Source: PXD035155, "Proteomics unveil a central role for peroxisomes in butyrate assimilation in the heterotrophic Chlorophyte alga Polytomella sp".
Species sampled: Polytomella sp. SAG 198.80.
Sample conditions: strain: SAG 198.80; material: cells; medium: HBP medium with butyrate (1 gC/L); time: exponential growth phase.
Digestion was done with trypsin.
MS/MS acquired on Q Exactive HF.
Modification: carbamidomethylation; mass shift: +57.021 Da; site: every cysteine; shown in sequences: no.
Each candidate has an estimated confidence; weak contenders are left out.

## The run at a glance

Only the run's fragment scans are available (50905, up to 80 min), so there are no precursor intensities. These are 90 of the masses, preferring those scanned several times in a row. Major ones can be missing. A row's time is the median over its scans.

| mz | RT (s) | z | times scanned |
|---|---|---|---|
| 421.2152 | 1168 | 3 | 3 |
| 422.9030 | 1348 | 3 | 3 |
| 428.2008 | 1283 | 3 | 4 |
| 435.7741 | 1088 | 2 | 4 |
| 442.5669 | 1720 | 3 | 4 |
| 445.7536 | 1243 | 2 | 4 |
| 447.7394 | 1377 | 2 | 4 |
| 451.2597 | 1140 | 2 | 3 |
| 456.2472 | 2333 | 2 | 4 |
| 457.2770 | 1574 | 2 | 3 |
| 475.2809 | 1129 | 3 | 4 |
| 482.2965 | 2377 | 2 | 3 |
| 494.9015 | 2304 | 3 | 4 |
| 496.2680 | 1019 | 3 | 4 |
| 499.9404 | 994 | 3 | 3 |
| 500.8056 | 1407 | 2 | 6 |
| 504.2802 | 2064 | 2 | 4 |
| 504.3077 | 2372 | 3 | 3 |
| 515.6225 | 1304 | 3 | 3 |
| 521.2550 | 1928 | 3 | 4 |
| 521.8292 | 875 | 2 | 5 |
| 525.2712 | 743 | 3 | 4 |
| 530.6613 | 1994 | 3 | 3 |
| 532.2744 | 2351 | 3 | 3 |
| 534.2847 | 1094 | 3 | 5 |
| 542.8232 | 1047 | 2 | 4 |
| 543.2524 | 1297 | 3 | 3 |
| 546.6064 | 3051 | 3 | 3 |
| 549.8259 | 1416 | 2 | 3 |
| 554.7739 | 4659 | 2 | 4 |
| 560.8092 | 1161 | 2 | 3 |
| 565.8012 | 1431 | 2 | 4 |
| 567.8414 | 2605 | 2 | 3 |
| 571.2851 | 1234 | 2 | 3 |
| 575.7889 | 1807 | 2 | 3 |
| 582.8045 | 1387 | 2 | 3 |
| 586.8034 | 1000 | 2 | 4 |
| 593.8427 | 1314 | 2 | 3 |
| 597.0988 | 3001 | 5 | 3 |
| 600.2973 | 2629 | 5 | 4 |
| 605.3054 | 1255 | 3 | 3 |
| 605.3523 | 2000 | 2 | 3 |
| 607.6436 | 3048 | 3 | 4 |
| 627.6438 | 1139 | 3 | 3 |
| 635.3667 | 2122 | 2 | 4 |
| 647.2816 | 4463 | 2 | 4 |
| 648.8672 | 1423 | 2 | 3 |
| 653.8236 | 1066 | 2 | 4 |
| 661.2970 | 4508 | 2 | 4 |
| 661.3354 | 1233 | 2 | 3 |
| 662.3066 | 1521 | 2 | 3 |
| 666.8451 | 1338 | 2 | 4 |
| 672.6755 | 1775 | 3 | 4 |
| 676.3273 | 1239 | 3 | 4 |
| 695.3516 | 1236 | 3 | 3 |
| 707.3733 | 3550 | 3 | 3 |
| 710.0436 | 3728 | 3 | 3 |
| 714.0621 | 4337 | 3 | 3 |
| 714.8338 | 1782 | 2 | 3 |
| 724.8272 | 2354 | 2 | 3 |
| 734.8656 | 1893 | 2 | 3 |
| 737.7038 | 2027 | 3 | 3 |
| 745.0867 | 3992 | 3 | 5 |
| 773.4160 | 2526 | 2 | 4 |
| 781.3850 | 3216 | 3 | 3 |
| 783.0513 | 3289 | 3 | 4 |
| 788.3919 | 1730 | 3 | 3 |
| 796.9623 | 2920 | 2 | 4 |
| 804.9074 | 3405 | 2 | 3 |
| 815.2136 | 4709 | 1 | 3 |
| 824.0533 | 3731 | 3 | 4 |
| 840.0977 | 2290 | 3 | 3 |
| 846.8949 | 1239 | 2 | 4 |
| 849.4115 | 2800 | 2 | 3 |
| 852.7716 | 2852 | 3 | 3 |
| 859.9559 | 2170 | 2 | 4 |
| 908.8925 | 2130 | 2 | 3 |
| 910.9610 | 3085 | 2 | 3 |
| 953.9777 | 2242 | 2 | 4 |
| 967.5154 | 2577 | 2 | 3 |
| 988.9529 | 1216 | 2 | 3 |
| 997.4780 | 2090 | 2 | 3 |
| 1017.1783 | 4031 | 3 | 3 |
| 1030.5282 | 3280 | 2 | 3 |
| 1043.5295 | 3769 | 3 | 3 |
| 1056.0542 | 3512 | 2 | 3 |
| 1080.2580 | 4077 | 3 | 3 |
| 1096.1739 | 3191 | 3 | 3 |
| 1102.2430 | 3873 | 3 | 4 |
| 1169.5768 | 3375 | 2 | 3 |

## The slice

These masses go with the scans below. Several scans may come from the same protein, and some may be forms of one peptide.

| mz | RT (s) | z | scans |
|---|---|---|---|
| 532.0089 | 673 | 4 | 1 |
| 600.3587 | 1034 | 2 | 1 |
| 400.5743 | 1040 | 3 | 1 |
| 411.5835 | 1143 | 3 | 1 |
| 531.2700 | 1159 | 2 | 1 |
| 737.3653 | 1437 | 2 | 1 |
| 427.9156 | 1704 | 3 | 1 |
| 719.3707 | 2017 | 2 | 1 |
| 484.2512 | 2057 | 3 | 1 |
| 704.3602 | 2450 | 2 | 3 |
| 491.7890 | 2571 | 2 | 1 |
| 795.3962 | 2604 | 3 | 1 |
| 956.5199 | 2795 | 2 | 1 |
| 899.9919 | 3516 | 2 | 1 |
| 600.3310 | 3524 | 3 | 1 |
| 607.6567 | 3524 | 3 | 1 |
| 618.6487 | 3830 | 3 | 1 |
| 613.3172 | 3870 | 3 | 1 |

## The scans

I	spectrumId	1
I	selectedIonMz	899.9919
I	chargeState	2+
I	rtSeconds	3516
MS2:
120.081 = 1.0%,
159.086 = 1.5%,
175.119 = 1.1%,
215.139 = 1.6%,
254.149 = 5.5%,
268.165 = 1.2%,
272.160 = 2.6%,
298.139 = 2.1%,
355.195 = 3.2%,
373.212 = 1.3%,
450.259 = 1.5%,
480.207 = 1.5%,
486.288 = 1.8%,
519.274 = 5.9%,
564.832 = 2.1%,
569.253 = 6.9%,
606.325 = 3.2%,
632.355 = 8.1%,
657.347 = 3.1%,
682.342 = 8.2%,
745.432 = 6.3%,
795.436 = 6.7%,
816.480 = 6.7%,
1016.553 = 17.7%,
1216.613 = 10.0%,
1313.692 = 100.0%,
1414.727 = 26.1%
Fragment assignments: 1313.69 = y13, 1414.73 = y14, 1016.55 = y10, 632.36 = y6, 569.25 = internal-PAEAEA, 816.48 = y8, 745.43 = y7, 519.27 = y5, 254.15 = b3-H2O, 657.35 = y13²⁺, 272.16 = b3, 298.14 = internal-PAE, 486.29 = b5, 215.14 = internal-LT
Putative peptide: ASILTPAEAEAIISGLDK (prob. 90%)
Source protein: argininosuccinate lyase (PPAR00522_LOCUS21119, A0A7S0VKC7, Polytomella parva)

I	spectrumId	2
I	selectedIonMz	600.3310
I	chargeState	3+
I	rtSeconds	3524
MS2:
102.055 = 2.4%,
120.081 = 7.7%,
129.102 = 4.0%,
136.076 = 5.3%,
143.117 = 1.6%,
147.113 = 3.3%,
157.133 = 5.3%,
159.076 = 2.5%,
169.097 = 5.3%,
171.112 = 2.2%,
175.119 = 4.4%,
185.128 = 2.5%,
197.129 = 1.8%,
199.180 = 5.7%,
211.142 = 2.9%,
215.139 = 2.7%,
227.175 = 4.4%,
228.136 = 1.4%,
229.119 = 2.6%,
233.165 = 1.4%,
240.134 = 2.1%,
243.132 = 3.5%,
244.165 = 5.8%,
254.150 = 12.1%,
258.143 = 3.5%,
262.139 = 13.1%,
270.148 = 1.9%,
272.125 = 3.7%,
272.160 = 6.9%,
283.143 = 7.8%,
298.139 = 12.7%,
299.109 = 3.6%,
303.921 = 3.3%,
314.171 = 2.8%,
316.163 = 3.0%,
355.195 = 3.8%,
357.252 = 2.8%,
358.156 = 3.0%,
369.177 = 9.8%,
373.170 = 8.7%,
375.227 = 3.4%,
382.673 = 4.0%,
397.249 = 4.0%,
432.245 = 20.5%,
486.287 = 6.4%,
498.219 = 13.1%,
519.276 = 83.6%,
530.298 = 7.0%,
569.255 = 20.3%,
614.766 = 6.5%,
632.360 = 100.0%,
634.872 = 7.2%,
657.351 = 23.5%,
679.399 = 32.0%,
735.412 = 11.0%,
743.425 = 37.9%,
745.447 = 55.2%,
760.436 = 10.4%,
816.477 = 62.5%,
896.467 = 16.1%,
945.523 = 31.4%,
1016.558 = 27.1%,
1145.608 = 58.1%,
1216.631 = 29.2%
The same neutral mass as scan 1, at another charge and at about the same time. The peaks in common include scan 1's b3, b5, y5, y6, y7, y8, y10 and y13²⁺.
Fragment assignments: 632.36 = y6, 519.28 = y5, 816.48 = y8, 1145.61 = y11, 745.45 = y7, 945.52 = y9, 1216.63 = y12, 1016.56 = y10, 657.35 = y13²⁺, 432.25 = y4, 569.26 = internal-PAEAEA, 498.22 = internal-PAEAE, 262.14 = y2, 298.14 = internal-PAE, 254.15 = b3-H2O, 369.18 = internal-PAEA, 373.17 = internal-SGLD, 272.16 = b3, 486.29 = b5, 244.17 = a3, 199.18 = internal-IL-CO, 157.13 = internal-AI-CO, 169.10 = internal-PA, 227.18 = internal-IL, 129.10 = y1-H2O, 272.13 = internal-AEA, 258.14 = internal-ISG, 375.23 = y3, 147.11 = y1, 314.17 = internal-EAI, 215.14 = internal-LT, 229.12 = internal-LD, 185.13 = internal-AI, 159.08 = b2, 102.06 = Imm-E, 171.11 = internal-GL, 240.13 = internal-ISG-H2O, 197.13 = internal-LT-H2O, 143.12 = internal-GL-CO
Putative peptide: ASILTPAEAEAIISGLDK (prob. 99%)
Source protein: argininosuccinate lyase (PPAR00522_LOCUS21119, A0A7S0VKC7, Polytomella parva)

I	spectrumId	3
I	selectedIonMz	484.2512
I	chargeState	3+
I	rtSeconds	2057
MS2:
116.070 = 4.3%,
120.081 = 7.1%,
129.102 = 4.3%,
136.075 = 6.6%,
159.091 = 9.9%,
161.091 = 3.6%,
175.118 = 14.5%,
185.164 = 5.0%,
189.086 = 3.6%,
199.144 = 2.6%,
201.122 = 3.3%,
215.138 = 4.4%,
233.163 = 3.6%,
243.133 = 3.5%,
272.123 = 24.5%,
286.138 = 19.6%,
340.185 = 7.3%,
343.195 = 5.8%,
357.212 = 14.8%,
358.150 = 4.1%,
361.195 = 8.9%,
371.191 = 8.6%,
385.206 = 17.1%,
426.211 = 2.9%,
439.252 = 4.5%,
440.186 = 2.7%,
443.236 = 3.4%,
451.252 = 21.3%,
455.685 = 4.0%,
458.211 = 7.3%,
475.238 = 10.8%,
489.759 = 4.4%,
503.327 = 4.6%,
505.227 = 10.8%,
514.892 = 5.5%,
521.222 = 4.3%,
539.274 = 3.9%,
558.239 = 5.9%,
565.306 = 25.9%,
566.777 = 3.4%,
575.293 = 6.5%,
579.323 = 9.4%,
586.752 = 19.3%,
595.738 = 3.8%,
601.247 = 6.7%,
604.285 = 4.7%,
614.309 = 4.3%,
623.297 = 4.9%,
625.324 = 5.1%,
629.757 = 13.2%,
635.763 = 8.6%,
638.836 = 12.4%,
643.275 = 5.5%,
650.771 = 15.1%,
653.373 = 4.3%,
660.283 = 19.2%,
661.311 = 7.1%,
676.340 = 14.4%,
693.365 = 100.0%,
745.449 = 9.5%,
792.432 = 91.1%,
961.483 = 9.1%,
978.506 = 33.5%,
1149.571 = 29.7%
Fragment assignments: 693.37 = y5, 792.43 = y6, 978.51 = y7, 1149.57 = y9, 175.12 = y1, 676.34 = y5-NH3, 159.09 = Imm-W, 579.32 = y4, 961.48 = y7-NH3, 120.08 = Imm-F, 575.29 = y9²⁺, 215.14 = internal-TL, 489.76 = y7²⁺, 358.15 = internal-GNW, 161.09 = a2, 189.09 = b2, 566.78 = y9-NH3²⁺
Putative peptide: STLGNWVNEFKR (prob. 99%)
Source protein: Uncharacterized protein (PPAR00522_LOCUS17364, A0A7S0YKU7, Polytomella parva)

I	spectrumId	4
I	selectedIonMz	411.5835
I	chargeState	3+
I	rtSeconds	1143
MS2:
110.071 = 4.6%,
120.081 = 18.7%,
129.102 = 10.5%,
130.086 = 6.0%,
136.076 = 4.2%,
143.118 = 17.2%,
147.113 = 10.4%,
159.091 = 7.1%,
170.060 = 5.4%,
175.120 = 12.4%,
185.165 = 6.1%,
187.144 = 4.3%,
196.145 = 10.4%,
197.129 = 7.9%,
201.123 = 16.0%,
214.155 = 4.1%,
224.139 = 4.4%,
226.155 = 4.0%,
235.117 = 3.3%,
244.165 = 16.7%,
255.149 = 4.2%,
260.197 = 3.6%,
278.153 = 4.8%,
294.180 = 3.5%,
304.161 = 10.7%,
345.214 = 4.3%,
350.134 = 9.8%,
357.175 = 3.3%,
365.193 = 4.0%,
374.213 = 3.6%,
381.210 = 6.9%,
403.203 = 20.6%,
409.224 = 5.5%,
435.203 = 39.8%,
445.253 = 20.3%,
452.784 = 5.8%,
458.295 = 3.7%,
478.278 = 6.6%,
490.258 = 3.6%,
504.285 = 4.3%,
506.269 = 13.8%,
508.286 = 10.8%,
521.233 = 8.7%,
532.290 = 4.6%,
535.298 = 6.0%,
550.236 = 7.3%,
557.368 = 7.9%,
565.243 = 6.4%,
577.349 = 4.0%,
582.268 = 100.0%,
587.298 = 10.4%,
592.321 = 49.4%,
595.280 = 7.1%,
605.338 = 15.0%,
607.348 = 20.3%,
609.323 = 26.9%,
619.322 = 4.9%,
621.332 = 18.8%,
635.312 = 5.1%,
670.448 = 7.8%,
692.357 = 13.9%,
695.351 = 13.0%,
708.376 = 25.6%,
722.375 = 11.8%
Fragment assignments: 143.12 = a2, 244.17 = y2, 129.10 = y1-H2O, 147.11 = y1, 557.37 = y5, 670.45 = y6, 130.09 = y1-NH3, 452.78 = y8²⁺, 110.07 = Imm-H, 345.21 = y3, 226.16 = y2-H2O, 458.30 = y4
Putative peptide: GITGPHIVITPK (prob. 90%)
Source protein: Uncharacterized protein (PPAR00522_LOCUS17364, A0A7S0YKU7, Polytomella parva)

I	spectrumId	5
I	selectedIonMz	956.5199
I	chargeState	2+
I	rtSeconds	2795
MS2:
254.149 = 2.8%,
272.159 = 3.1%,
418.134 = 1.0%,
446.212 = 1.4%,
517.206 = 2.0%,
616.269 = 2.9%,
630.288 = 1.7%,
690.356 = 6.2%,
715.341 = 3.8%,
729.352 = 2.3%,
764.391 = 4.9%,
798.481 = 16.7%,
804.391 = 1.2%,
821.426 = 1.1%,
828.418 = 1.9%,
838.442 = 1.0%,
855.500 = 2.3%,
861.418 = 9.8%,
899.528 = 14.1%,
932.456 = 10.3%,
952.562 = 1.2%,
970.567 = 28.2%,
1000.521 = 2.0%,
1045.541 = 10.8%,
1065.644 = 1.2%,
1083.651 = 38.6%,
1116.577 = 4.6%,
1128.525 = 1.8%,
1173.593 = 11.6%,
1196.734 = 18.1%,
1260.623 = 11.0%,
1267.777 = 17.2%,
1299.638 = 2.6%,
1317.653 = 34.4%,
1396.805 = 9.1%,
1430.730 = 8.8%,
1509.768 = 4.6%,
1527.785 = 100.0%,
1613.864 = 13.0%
Fragment assignments: 1527.79 = y16, 1317.65 = y14, 1173.59 = y12, 1260.62 = y13, 1045.54 = y10, 932.46 = y9, 861.42 = y8, 1430.73 = y15, 690.36 = y6, 764.39 = y16²⁺, 1509.77 = y16-H2O, 1116.58 = y11, 272.16 = b3, 254.15 = b3-H2O, 1299.64 = y14-H2O, 804.39 = y7
Putative peptide: VATLPLGSGALAGNPFGVDR (prob. 99%)
Source protein: argininosuccinate lyase (PPAR00522_LOCUS21119, A0A7S0VKC7, Polytomella parva)

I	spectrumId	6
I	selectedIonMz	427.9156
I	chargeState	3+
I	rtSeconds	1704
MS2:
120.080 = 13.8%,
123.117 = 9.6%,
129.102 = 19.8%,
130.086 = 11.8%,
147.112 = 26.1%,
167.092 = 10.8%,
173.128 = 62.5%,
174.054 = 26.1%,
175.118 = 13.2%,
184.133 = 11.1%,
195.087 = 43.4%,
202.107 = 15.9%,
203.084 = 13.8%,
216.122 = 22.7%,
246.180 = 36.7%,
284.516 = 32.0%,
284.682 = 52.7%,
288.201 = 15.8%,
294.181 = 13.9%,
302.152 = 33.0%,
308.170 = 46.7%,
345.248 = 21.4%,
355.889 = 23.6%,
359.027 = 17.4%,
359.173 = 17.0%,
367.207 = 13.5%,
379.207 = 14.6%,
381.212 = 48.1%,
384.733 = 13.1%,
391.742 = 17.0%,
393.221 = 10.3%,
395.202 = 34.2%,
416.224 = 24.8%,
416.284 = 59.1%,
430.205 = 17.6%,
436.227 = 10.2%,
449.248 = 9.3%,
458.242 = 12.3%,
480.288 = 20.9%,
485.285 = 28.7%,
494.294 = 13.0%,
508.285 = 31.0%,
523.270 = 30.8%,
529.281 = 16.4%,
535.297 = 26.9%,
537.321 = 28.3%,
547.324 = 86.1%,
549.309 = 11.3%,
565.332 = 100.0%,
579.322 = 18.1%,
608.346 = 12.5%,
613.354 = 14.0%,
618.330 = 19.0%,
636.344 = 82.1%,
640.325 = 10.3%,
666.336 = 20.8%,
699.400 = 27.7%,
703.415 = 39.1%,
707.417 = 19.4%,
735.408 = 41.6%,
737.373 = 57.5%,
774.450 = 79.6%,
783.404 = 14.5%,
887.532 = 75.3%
Fragment assignments: 547.32 = y5, 636.34 = b7, 774.45 = y8, 887.53 = y9, 173.13 = y3²⁺, 416.28 = y4, 308.17 = internal-LGH, 735.41 = b8, 703.42 = y7, 246.18 = y2, 395.20 = b4, 302.15 = internal-VMA, 508.29 = b5, 147.11 = y1, 345.25 = y3, 480.29 = a5, 129.10 = y1-H2O, 707.42 = a8, 618.33 = b7-H2O, 579.32 = b6, 359.17 = internal-AGVM, 379.21 = internal-GHLA, 367.21 = a4, 608.35 = a7, 130.09 = y1-NH3
Putative peptide: SLGHLAGVMAVVK (prob. 99%)
Source protein: argininosuccinate lyase (PPAR00522_LOCUS21119, A0A7S0VKC7, Polytomella parva)

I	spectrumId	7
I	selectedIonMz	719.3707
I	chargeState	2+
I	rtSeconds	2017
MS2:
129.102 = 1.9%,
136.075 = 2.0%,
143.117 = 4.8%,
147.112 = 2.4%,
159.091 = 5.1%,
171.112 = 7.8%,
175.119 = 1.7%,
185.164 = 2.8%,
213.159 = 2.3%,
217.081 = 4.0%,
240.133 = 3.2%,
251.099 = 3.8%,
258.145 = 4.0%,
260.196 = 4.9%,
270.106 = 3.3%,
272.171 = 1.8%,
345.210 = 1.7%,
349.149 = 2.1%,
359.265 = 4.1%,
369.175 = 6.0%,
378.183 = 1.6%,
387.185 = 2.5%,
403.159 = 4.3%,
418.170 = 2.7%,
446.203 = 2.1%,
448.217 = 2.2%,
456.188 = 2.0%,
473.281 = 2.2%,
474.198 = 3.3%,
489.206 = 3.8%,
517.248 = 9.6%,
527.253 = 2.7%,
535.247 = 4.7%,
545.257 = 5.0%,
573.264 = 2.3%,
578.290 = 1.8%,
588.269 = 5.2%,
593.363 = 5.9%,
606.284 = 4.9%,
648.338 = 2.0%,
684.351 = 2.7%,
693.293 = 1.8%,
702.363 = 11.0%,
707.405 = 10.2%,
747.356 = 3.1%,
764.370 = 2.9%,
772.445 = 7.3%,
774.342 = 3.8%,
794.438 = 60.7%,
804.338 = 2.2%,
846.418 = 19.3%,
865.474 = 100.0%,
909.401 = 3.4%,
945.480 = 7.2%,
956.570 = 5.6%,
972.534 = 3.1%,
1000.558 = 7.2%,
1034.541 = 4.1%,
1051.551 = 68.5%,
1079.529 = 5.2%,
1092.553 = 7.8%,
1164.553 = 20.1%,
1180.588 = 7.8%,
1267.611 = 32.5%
Fragment assignments: 865.47 = y8, 1051.55 = y9, 794.44 = y7, 707.41 = y6, 1180.59 = y10, 171.11 = b2, 369.18 = b4-H2O, 593.36 = y5, 159.09 = Imm-W, 260.20 = y2, 143.12 = a2, 403.16 = internal-SEW, 359.27 = y3, 258.15 = b3, 217.08 = internal-SE, 474.20 = internal-ASEW, 240.13 = b3-H2O, 185.16 = internal-VI-CO, 387.19 = b4, 147.11 = y1, 213.16 = internal-VI, 573.26 = b5, 448.22 = internal-NSFV, 349.15 = internal-NSF, 129.10 = y1-H2O
Putative peptide: VASEWASNSFVIK (prob. 99%)
Source protein: argininosuccinate lyase (PPAR00522_LOCUS21119, A0A7S0VKC7, Polytomella parva)

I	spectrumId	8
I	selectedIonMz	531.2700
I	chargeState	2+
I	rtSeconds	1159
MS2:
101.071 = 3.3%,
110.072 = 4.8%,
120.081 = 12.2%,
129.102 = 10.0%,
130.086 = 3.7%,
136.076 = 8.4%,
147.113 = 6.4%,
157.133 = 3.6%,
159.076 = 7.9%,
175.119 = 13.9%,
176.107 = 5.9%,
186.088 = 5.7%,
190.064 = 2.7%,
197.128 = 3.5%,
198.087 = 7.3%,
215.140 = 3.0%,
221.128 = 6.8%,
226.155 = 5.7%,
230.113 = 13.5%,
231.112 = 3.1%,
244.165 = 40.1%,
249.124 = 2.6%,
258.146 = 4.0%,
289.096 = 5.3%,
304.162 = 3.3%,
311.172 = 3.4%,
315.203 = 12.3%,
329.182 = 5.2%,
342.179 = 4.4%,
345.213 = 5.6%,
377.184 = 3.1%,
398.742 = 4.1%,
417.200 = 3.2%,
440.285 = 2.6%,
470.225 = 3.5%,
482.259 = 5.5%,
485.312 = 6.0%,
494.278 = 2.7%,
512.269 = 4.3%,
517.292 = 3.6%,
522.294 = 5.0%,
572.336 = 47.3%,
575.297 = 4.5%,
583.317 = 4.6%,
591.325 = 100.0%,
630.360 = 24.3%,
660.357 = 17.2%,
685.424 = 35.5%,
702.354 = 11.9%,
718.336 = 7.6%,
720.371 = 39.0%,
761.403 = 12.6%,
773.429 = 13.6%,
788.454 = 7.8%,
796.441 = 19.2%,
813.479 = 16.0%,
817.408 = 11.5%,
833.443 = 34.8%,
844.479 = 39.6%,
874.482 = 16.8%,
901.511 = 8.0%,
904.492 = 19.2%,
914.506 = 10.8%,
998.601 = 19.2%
Fragment assignments: 244.17 = y2, 844.48 = y8, 660.36 = y6, 129.10 = y1-H2O, 147.11 = y1, 226.16 = y2-H2O, 345.21 = y3, 289.10 = b3, 130.09 = y1-NH3, 190.06 = a2, 440.29 = y4-H2O
Putative peptide: GCALSDLTPK (prob. 99%)
Source protein: argininosuccinate lyase (PPAR00522_LOCUS21119, A0A7S0VKC7, Polytomella parva)

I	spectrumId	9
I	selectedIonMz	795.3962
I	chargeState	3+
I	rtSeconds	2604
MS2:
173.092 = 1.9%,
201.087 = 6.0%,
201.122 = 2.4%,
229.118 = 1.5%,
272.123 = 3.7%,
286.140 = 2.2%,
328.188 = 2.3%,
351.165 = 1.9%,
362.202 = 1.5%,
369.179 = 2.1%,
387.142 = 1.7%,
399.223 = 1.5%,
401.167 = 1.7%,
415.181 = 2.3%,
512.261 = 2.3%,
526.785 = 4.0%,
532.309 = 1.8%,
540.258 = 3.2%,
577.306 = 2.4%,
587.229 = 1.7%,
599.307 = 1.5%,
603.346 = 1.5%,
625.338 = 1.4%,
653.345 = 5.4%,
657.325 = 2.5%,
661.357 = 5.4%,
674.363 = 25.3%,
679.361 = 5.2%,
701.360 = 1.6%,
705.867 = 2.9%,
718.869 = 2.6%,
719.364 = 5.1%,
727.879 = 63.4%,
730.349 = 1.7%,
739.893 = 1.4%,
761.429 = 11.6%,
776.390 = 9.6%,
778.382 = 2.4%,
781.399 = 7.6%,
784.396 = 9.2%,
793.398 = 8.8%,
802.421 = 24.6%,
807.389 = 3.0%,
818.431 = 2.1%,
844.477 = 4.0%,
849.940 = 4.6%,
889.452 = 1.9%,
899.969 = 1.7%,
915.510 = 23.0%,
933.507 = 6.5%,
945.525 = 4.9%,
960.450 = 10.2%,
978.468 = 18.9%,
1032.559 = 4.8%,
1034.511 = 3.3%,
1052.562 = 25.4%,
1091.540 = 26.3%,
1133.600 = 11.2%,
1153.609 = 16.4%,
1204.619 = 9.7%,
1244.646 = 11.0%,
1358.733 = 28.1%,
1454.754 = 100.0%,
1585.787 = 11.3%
Fragment assignments: 1454.75 = y13, 727.88 = y13²⁺, 1052.56 = y9, 674.36 = y6, 802.42 = y7, 915.51 = y8, 1153.61 = y10, 1585.79 = y14, 784.40 = y14-H2O²⁺, 793.40 = y14²⁺, 201.09 = b2, 719.36 = y13-NH3²⁺, 849.94 = y15²⁺, 526.79 = y9²⁺, 272.12 = b3, 540.26 = internal-PGFTH, 718.87 = y13-H2O²⁺, 577.31 = y5, 201.12 = internal-TV, 415.18 = internal-EADV, 328.19 = internal-DVL, 286.14 = internal-ADV, 173.09 = a2, 401.17 = b4, 587.23 = b6, 399.22 = internal-ADVL
Putative peptide: AEAEADVLMPGFTHLQPAMTVR (prob. 99%)
Source protein: argininosuccinate lyase (PPAR00522_LOCUS21119, A0A7S0VKC7, Polytomella parva)

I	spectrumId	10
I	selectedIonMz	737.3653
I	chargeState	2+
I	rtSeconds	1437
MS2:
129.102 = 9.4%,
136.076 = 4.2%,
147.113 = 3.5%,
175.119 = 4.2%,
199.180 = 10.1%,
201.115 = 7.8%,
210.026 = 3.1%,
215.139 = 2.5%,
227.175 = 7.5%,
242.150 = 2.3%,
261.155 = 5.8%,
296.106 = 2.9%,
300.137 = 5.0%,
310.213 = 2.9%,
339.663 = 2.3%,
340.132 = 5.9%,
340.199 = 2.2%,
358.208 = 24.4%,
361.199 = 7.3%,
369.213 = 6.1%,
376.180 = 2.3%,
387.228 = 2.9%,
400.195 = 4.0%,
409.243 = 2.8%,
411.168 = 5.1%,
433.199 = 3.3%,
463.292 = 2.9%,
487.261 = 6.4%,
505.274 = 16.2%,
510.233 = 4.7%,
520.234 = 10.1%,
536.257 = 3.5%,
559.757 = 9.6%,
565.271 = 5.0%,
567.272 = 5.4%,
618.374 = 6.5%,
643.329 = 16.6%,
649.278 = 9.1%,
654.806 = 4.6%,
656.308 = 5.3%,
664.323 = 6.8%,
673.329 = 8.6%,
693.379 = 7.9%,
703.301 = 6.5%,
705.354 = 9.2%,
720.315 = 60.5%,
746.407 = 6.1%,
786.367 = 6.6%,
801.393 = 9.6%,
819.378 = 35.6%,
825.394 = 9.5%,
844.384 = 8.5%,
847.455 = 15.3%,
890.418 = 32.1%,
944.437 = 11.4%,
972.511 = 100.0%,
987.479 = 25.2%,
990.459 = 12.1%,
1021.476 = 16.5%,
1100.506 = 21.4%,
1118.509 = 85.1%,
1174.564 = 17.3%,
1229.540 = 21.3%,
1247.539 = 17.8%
Fragment assignments: 1118.51 = y12, 720.32 = y8, 819.38 = y9, 890.42 = y10, 1100.51 = y12-H2O, 1229.54 = y13-H2O, 1247.54 = y13, 1021.48 = y11, 199.18 = a2, 520.23 = y6, 559.76 = y12²⁺, 129.10 = y1-H2O, 649.28 = y7, 227.18 = b2, 261.16 = y3, 300.14 = internal-PMA, 147.11 = y1, 433.20 = y5, 376.18 = y4, 242.15 = internal-AVA
Putative peptide: IIEPMAVAESGN(deam)GGK (prob. 98%)
Source protein: Uncharacterized protein (PPAR00522_LOCUS1545, A0A7S0UQ57, Polytomella parva)

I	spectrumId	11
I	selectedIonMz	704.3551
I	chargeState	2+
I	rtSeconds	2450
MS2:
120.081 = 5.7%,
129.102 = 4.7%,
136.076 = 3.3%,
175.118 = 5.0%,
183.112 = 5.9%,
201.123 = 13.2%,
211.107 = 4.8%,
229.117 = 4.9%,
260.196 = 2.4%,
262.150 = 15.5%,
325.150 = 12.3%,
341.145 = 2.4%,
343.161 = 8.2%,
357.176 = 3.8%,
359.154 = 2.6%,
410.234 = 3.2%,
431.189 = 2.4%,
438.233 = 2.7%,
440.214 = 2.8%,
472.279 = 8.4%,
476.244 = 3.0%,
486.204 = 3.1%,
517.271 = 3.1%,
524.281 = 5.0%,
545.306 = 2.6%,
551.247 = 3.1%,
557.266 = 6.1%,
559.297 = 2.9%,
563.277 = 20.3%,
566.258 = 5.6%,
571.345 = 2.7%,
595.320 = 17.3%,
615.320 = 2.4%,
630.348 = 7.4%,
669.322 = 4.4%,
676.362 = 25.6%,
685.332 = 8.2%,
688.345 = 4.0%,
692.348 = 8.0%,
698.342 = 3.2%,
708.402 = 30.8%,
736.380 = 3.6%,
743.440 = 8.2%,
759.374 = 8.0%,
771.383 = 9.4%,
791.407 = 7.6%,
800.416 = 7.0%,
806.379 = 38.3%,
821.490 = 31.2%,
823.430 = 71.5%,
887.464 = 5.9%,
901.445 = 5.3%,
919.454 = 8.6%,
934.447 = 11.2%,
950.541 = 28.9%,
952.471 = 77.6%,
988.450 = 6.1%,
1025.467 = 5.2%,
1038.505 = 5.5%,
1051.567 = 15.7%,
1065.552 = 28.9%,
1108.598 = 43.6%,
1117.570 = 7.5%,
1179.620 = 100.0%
Fragment assignments: 952.47 = y8, 823.43 = y7, 1065.55 = y9, 676.36 = y6, 563.28 = y5, 262.15 = y2, 201.12 = a2, 325.15 = b3-H2O, 343.16 = b3, 120.08 = Imm-F, 175.12 = y1, 524.28 = y9-H2O²⁺, 229.12 = b2, 211.11 = b2-H2O, 357.18 = internal-NLE, 476.24 = y4, 438.23 = b4-H2O
Putative peptide: EVNLEFLSVDSR (prob. 99%)
Source protein: Uncharacterized protein (PPAR00522_LOCUS1545, A0A7S0UQ57, Polytomella parva)

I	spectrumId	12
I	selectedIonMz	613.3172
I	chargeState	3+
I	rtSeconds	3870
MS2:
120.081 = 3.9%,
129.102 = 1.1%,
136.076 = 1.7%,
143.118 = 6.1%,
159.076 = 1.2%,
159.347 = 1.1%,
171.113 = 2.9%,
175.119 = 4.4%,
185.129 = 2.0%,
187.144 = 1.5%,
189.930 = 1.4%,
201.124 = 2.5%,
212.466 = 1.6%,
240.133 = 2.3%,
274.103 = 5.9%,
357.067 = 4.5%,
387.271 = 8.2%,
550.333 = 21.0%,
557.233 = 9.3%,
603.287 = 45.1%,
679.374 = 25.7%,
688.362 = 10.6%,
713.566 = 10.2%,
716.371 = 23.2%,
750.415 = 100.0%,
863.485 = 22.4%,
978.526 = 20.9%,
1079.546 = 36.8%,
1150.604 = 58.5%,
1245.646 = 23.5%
Fragment assignments: 750.42 = y6, 1150.60 = y10, 679.37 = y5, 863.49 = y7, 550.33 = y4, 978.53 = y8, 557.23 = b6-H2O, 387.27 = y3, 143.12 = a2, 274.10 = internal-SAD, 175.12 = y1, 171.11 = b2, 201.12 = internal-LS, 240.13 = b3-H2O, 185.13 = internal-LA, 136.08 = Imm-Y, 159.08 = internal-SA
Putative peptide: GLSADMLATDLAEYLVR (prob. 99%)
Source protein: argininosuccinate lyase (PPAR00522_LOCUS21119, A0A7S0VKC7, Polytomella parva)

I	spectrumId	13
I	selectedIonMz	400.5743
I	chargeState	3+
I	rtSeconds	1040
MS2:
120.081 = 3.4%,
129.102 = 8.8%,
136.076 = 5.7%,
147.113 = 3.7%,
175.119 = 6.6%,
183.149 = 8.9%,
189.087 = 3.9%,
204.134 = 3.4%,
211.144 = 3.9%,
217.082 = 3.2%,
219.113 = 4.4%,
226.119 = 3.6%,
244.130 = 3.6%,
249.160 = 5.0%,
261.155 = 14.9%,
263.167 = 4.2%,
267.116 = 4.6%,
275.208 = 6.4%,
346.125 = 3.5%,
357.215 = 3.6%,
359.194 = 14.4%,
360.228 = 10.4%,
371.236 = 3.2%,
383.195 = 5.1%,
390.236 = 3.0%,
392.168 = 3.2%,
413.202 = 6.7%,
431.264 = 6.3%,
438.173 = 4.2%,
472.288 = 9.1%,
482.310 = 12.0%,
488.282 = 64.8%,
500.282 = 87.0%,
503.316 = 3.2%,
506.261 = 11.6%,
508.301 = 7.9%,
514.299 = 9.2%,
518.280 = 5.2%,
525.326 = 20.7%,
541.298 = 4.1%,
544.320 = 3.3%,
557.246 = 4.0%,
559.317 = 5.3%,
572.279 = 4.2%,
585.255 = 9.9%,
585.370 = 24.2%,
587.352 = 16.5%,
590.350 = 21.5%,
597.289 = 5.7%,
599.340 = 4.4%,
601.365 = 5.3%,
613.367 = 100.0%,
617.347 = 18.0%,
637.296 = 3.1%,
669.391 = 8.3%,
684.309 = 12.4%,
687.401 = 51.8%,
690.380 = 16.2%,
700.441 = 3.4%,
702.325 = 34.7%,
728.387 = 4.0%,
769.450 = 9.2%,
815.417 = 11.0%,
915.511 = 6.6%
Fragment assignments: 613.37 = b5, 500.28 = b4, 488.28 = y6, 585.37 = a5, 587.35 = y7, 261.16 = y3, 360.23 = y4, 769.45 = b7, 472.29 = a4, 129.10 = y1-H2O, 431.26 = y5, 147.11 = y1, 244.13 = y3-NH3, 700.44 = y8, 204.13 = y2, 371.24 = b3
Putative peptide: RLTELVGAVGGK (prob. 99%)
Source protein: argininosuccinate lyase (PPAR00522_LOCUS21119, A0A7S0VKC7, Polytomella parva)

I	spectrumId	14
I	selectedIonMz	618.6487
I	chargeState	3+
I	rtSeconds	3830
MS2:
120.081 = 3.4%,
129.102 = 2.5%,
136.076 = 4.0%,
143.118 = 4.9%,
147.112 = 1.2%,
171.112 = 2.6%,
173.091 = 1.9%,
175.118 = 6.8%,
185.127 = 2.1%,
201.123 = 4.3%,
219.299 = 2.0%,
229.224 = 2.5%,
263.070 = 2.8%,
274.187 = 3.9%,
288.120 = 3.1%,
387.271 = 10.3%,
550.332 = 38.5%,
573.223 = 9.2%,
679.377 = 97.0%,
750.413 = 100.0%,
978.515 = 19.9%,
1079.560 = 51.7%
Relative to scan 12, the neutral mass is about 15.99 Da heavier. Shared peaks include scan 12's b2, y1, y3, y4, y5, y6 and y8.
Fragment assignments: 750.41 = y6, 679.38 = y5, 1079.56 = y9, 550.33 = y4, 978.52 = y8, 387.27 = y3, 573.22 = b6-H2O, 175.12 = y1, 143.12 = a2, 201.12 = internal-LS, 136.08 = Imm-Y, 274.19 = y2, 288.12 = internal-ATD, 263.07 = internal-DM(ox), 171.11 = b2, 185.13 = internal-LA, 173.09 = internal-AT
Putative peptide: GLSADM(ox)LATDLAEYLVR (prob. 99%)
Source protein: argininosuccinate lyase (PPAR00522_LOCUS21119, A0A7S0VKC7, Polytomella parva)

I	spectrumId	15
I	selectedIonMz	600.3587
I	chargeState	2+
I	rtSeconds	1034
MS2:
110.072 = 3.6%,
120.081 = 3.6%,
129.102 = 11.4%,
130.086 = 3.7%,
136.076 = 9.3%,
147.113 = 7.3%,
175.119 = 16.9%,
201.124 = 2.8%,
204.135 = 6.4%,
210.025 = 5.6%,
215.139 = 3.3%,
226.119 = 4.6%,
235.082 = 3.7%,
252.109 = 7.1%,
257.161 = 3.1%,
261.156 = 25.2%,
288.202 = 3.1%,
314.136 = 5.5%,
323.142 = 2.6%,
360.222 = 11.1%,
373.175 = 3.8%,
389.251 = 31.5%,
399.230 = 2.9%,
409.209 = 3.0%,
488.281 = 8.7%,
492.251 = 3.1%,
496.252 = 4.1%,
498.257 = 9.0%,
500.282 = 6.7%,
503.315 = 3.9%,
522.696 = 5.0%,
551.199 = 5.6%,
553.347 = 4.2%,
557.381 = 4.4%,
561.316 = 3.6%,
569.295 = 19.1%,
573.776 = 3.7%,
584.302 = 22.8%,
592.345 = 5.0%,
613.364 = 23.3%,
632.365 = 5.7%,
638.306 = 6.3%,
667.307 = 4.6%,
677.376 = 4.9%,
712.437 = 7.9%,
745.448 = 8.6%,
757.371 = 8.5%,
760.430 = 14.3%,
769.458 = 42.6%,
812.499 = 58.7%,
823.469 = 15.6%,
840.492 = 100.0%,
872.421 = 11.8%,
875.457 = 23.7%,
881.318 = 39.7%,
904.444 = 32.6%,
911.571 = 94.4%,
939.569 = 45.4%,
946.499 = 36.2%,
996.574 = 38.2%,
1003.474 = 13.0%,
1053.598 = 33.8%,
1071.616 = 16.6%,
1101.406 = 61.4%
Same neutral mass as scan 13, in a different charge state and at about the same time. Recurring here: that scan's b4, b5, b7, y1, y2, y3, y4 and y6.
Fragment assignments: 840.49 = b8, 911.57 = a9, 812.50 = a8, 939.57 = b9, 769.46 = b7, 996.57 = b10, 1053.60 = b11, 261.16 = y3, 613.36 = b5, 823.47 = b8-NH3, 129.10 = y1-H2O, 360.22 = y4, 488.28 = y6, 712.44 = b6, 147.11 = y1, 500.28 = b4, 204.14 = y2, 130.09 = y1-NH3
Putative peptide: RLTELVGAVGGK (prob. 99%)
Source protein: argininosuccinate lyase (PPAR00522_LOCUS21119, A0A7S0VKC7, Polytomella parva)

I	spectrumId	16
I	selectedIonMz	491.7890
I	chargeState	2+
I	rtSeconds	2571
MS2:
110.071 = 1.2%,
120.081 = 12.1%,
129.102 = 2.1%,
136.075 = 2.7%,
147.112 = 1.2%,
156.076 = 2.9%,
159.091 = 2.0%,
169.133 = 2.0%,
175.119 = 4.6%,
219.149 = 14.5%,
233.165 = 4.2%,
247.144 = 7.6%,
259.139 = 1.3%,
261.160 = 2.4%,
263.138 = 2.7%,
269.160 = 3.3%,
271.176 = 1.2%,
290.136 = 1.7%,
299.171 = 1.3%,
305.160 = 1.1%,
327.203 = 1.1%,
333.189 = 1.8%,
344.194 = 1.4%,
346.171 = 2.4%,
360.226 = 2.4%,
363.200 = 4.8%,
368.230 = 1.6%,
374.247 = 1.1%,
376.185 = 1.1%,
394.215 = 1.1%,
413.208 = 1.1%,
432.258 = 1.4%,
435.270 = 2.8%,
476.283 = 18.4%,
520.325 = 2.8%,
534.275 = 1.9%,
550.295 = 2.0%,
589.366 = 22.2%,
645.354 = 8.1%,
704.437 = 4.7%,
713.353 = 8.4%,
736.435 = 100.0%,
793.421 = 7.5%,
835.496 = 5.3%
Fragment assignments: 736.44 = y6, 589.37 = y5, 476.28 = y4, 219.15 = a2, 120.08 = Imm-F, 247.14 = b2, 835.50 = y7, 363.20 = y3, 175.12 = y1, 233.17 = internal-FL-CO, 261.16 = internal-FL, 360.23 = internal-VFL, 346.17 = y3-NH3, 259.14 = y2-NH3, 394.22 = b3
Putative peptide: FVFLLSTR (prob. 99%)
Source protein: Uncharacterized protein (PPAR00522_LOCUS17364, A0A7S0YKU7, Polytomella parva)

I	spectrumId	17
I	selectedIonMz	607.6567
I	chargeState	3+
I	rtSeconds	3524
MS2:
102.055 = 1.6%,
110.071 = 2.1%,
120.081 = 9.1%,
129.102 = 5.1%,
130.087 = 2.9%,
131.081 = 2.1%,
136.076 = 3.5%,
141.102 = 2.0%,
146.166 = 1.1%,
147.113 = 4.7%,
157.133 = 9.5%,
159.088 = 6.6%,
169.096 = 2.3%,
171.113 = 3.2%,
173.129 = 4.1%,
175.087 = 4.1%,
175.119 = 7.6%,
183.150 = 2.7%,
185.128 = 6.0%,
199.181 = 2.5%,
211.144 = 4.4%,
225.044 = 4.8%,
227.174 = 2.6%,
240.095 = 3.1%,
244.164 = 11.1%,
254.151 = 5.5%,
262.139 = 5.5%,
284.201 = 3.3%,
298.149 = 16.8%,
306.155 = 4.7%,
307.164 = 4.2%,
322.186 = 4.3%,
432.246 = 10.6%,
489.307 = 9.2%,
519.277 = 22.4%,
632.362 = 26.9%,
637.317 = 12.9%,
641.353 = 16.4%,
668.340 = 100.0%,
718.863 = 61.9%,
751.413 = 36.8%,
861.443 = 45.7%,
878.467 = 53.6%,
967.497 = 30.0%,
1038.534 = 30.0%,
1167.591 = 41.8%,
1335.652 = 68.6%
Against scan 2, the neutral mass is about 21.98 Da heavier. The peaks in common include that scan's y1, y2, y4, y5 and y6. Shifted by that mass, divided by the ion's charge: scan 2's y9 to 967.50, y10 to 1038.53, y11 to 1167.59, y13²⁺ to 668.34.
Fragment assignments: 668.34 = y13²⁺, 718.86 = y14²⁺, 1167.59 = y11, 1038.53 = y10, 967.50 = y9, 632.36 = y6, 519.28 = y5, 244.16 = a3, 432.25 = y4, 157.13 = internal-AI-CO, 185.13 = internal-AI, 254.15 = b3-H2O, 262.14 = y2, 129.10 = y1-H2O, 147.11 = y1, 171.11 = internal-GL, 130.09 = y1-NH3, 227.17 = internal-IL, 199.18 = internal-IL-CO, 169.10 = internal-PA, 131.08 = a2, 141.10 = internal-PA-CO, 102.06 = Imm-E
Putative peptide: ASILTPAEAEAIISGLDK and a sodium ion in place of a proton (+21.982 Da), position not fixed by the fragments (prob. 90%)
Source protein: argininosuccinate lyase (PPAR00522_LOCUS21119, A0A7S0VKC7, Polytomella parva)

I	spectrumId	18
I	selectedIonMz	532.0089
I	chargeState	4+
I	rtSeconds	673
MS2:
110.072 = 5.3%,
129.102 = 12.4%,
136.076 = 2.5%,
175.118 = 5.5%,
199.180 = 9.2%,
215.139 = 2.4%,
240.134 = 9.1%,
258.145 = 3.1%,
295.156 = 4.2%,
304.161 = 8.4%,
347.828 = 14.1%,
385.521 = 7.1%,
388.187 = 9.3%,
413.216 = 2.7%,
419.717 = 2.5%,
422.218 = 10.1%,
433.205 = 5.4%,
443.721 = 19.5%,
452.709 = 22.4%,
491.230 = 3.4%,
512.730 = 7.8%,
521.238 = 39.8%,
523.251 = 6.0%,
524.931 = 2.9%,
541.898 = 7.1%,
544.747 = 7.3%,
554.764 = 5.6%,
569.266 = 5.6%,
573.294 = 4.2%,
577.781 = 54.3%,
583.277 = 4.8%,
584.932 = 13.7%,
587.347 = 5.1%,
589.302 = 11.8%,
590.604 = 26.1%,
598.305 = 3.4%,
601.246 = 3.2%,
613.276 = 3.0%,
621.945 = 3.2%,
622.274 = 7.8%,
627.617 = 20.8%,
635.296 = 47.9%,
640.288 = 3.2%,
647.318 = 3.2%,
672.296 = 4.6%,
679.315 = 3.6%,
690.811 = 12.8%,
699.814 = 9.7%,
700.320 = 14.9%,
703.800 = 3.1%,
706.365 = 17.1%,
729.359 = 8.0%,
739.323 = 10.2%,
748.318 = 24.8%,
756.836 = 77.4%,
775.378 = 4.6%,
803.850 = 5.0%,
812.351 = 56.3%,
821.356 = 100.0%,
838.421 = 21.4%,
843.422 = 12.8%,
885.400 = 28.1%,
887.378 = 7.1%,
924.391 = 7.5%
Fragment assignments: 821.36 = y13²⁺, 756.84 = y12²⁺, 812.35 = y13-H2O²⁺, 577.78 = y9²⁺, 635.30 = y10²⁺, 521.24 = y8²⁺, 885.40 = y14²⁺, 590.60 = y14³⁺, 748.32 = y12-NH3²⁺, 452.71 = y7²⁺, 838.42 = b7-H2O, 700.32 = y11²⁺ M+1, 347.83 = y8³⁺, 690.81 = y11-H2O²⁺, 589.30 = y4, 699.81 = y11²⁺, 388.19 = y6²⁺, 199.18 = a2, 240.13 = internal-EK-H2O, 304.16 = y2, 512.73 = y8-NH3²⁺, 385.52 = y9³⁺, 887.38 = y7-NH3, 569.27 = y9-NH3²⁺, 175.12 = y1, 433.21 = y3, 110.07 = Imm-H, 295.16 = y4²⁺, 258.15 = internal-EK, 419.72 = b7-H2O²⁺
Putative peptide: LLEKENEDLHEADREER (prob. 99%)
Source protein: Uncharacterized protein (PPAR00522_LOCUS17364, A0A7S0YKU7, Polytomella parva)

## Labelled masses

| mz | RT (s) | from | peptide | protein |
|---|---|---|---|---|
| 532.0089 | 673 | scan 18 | LLEKENEDLHEADREER | Uncharacterized protein (A0A7S0YKU7) |
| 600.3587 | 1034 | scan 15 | RLTELVGAVGGK | argininosuccinate lyase (A0A7S0VKC7) |
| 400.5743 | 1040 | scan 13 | RLTELVGAVGGK | argininosuccinate lyase (A0A7S0VKC7) |
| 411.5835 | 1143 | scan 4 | GITGPHIVITPK | Uncharacterized protein (A0A7S0YKU7) |
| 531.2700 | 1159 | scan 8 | GCALSDLTPK | argininosuccinate lyase (A0A7S0VKC7) |
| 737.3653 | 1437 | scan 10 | IIEPMAVAESGN(deam)GGK | Uncharacterized protein (A0A7S0UQ57) |
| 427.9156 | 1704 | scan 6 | SLGHLAGVMAVVK | argininosuccinate lyase (A0A7S0VKC7) |
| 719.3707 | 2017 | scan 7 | VASEWASNSFVIK | argininosuccinate lyase (A0A7S0VKC7) |
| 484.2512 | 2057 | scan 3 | STLGNWVNEFKR | Uncharacterized protein (A0A7S0YKU7) |
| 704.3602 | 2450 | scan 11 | EVNLEFLSVDSR | Uncharacterized protein (A0A7S0UQ57) |
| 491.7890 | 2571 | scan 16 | FVFLLSTR | Uncharacterized protein (A0A7S0YKU7) |
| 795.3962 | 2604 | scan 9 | AEAEADVLMPGFTHLQPAMTVR | argininosuccinate lyase (A0A7S0VKC7) |
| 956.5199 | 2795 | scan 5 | VATLPLGSGALAGNPFGVDR | argininosuccinate lyase (A0A7S0VKC7) |
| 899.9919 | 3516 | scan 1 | ASILTPAEAEAIISGLDK | argininosuccinate lyase (A0A7S0VKC7) |
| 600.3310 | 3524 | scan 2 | ASILTPAEAEAIISGLDK | argininosuccinate lyase (A0A7S0VKC7) |
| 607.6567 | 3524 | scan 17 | ASILTPAEAEAIISGLDK with a sodium ion in place of a proton (+21.982 Da); the site is not settled | argininosuccinate lyase (A0A7S0VKC7) |
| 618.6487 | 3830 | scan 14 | GLSADM(ox)LATDLAEYLVR | argininosuccinate lyase (A0A7S0VKC7) |
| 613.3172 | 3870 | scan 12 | GLSADMLATDLAEYLVR | argininosuccinate lyase (A0A7S0VKC7) |

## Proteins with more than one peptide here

- Scans 1, 2, 5, 6, 7, 8, 9, 12, 13, 14, 15 and 17: 8 peptides of argininosuccinate lyase (PPAR00522_LOCUS21119, A0A7S0VKC7, Polytomella parva). These scans cover residues 90-120, 133-144, 185-206, 232-251, 342-354, 402-418 and 441-450 of its 499 residues.
- Scans 3, 4, 16 and 18: 4 peptides of Uncharacterized protein (PPAR00522_LOCUS17364, A0A7S0YKU7, Polytomella parva). These scans cover residues 211-234, 537-544 and 1006-1022 of its 1025 residues.
- Scans 10 and 11: 2 peptides of Uncharacterized protein (PPAR00522_LOCUS1545, A0A7S0UQ57, Polytomella parva). These scans cover residues 131-142 and 470-484 of its 644 residues.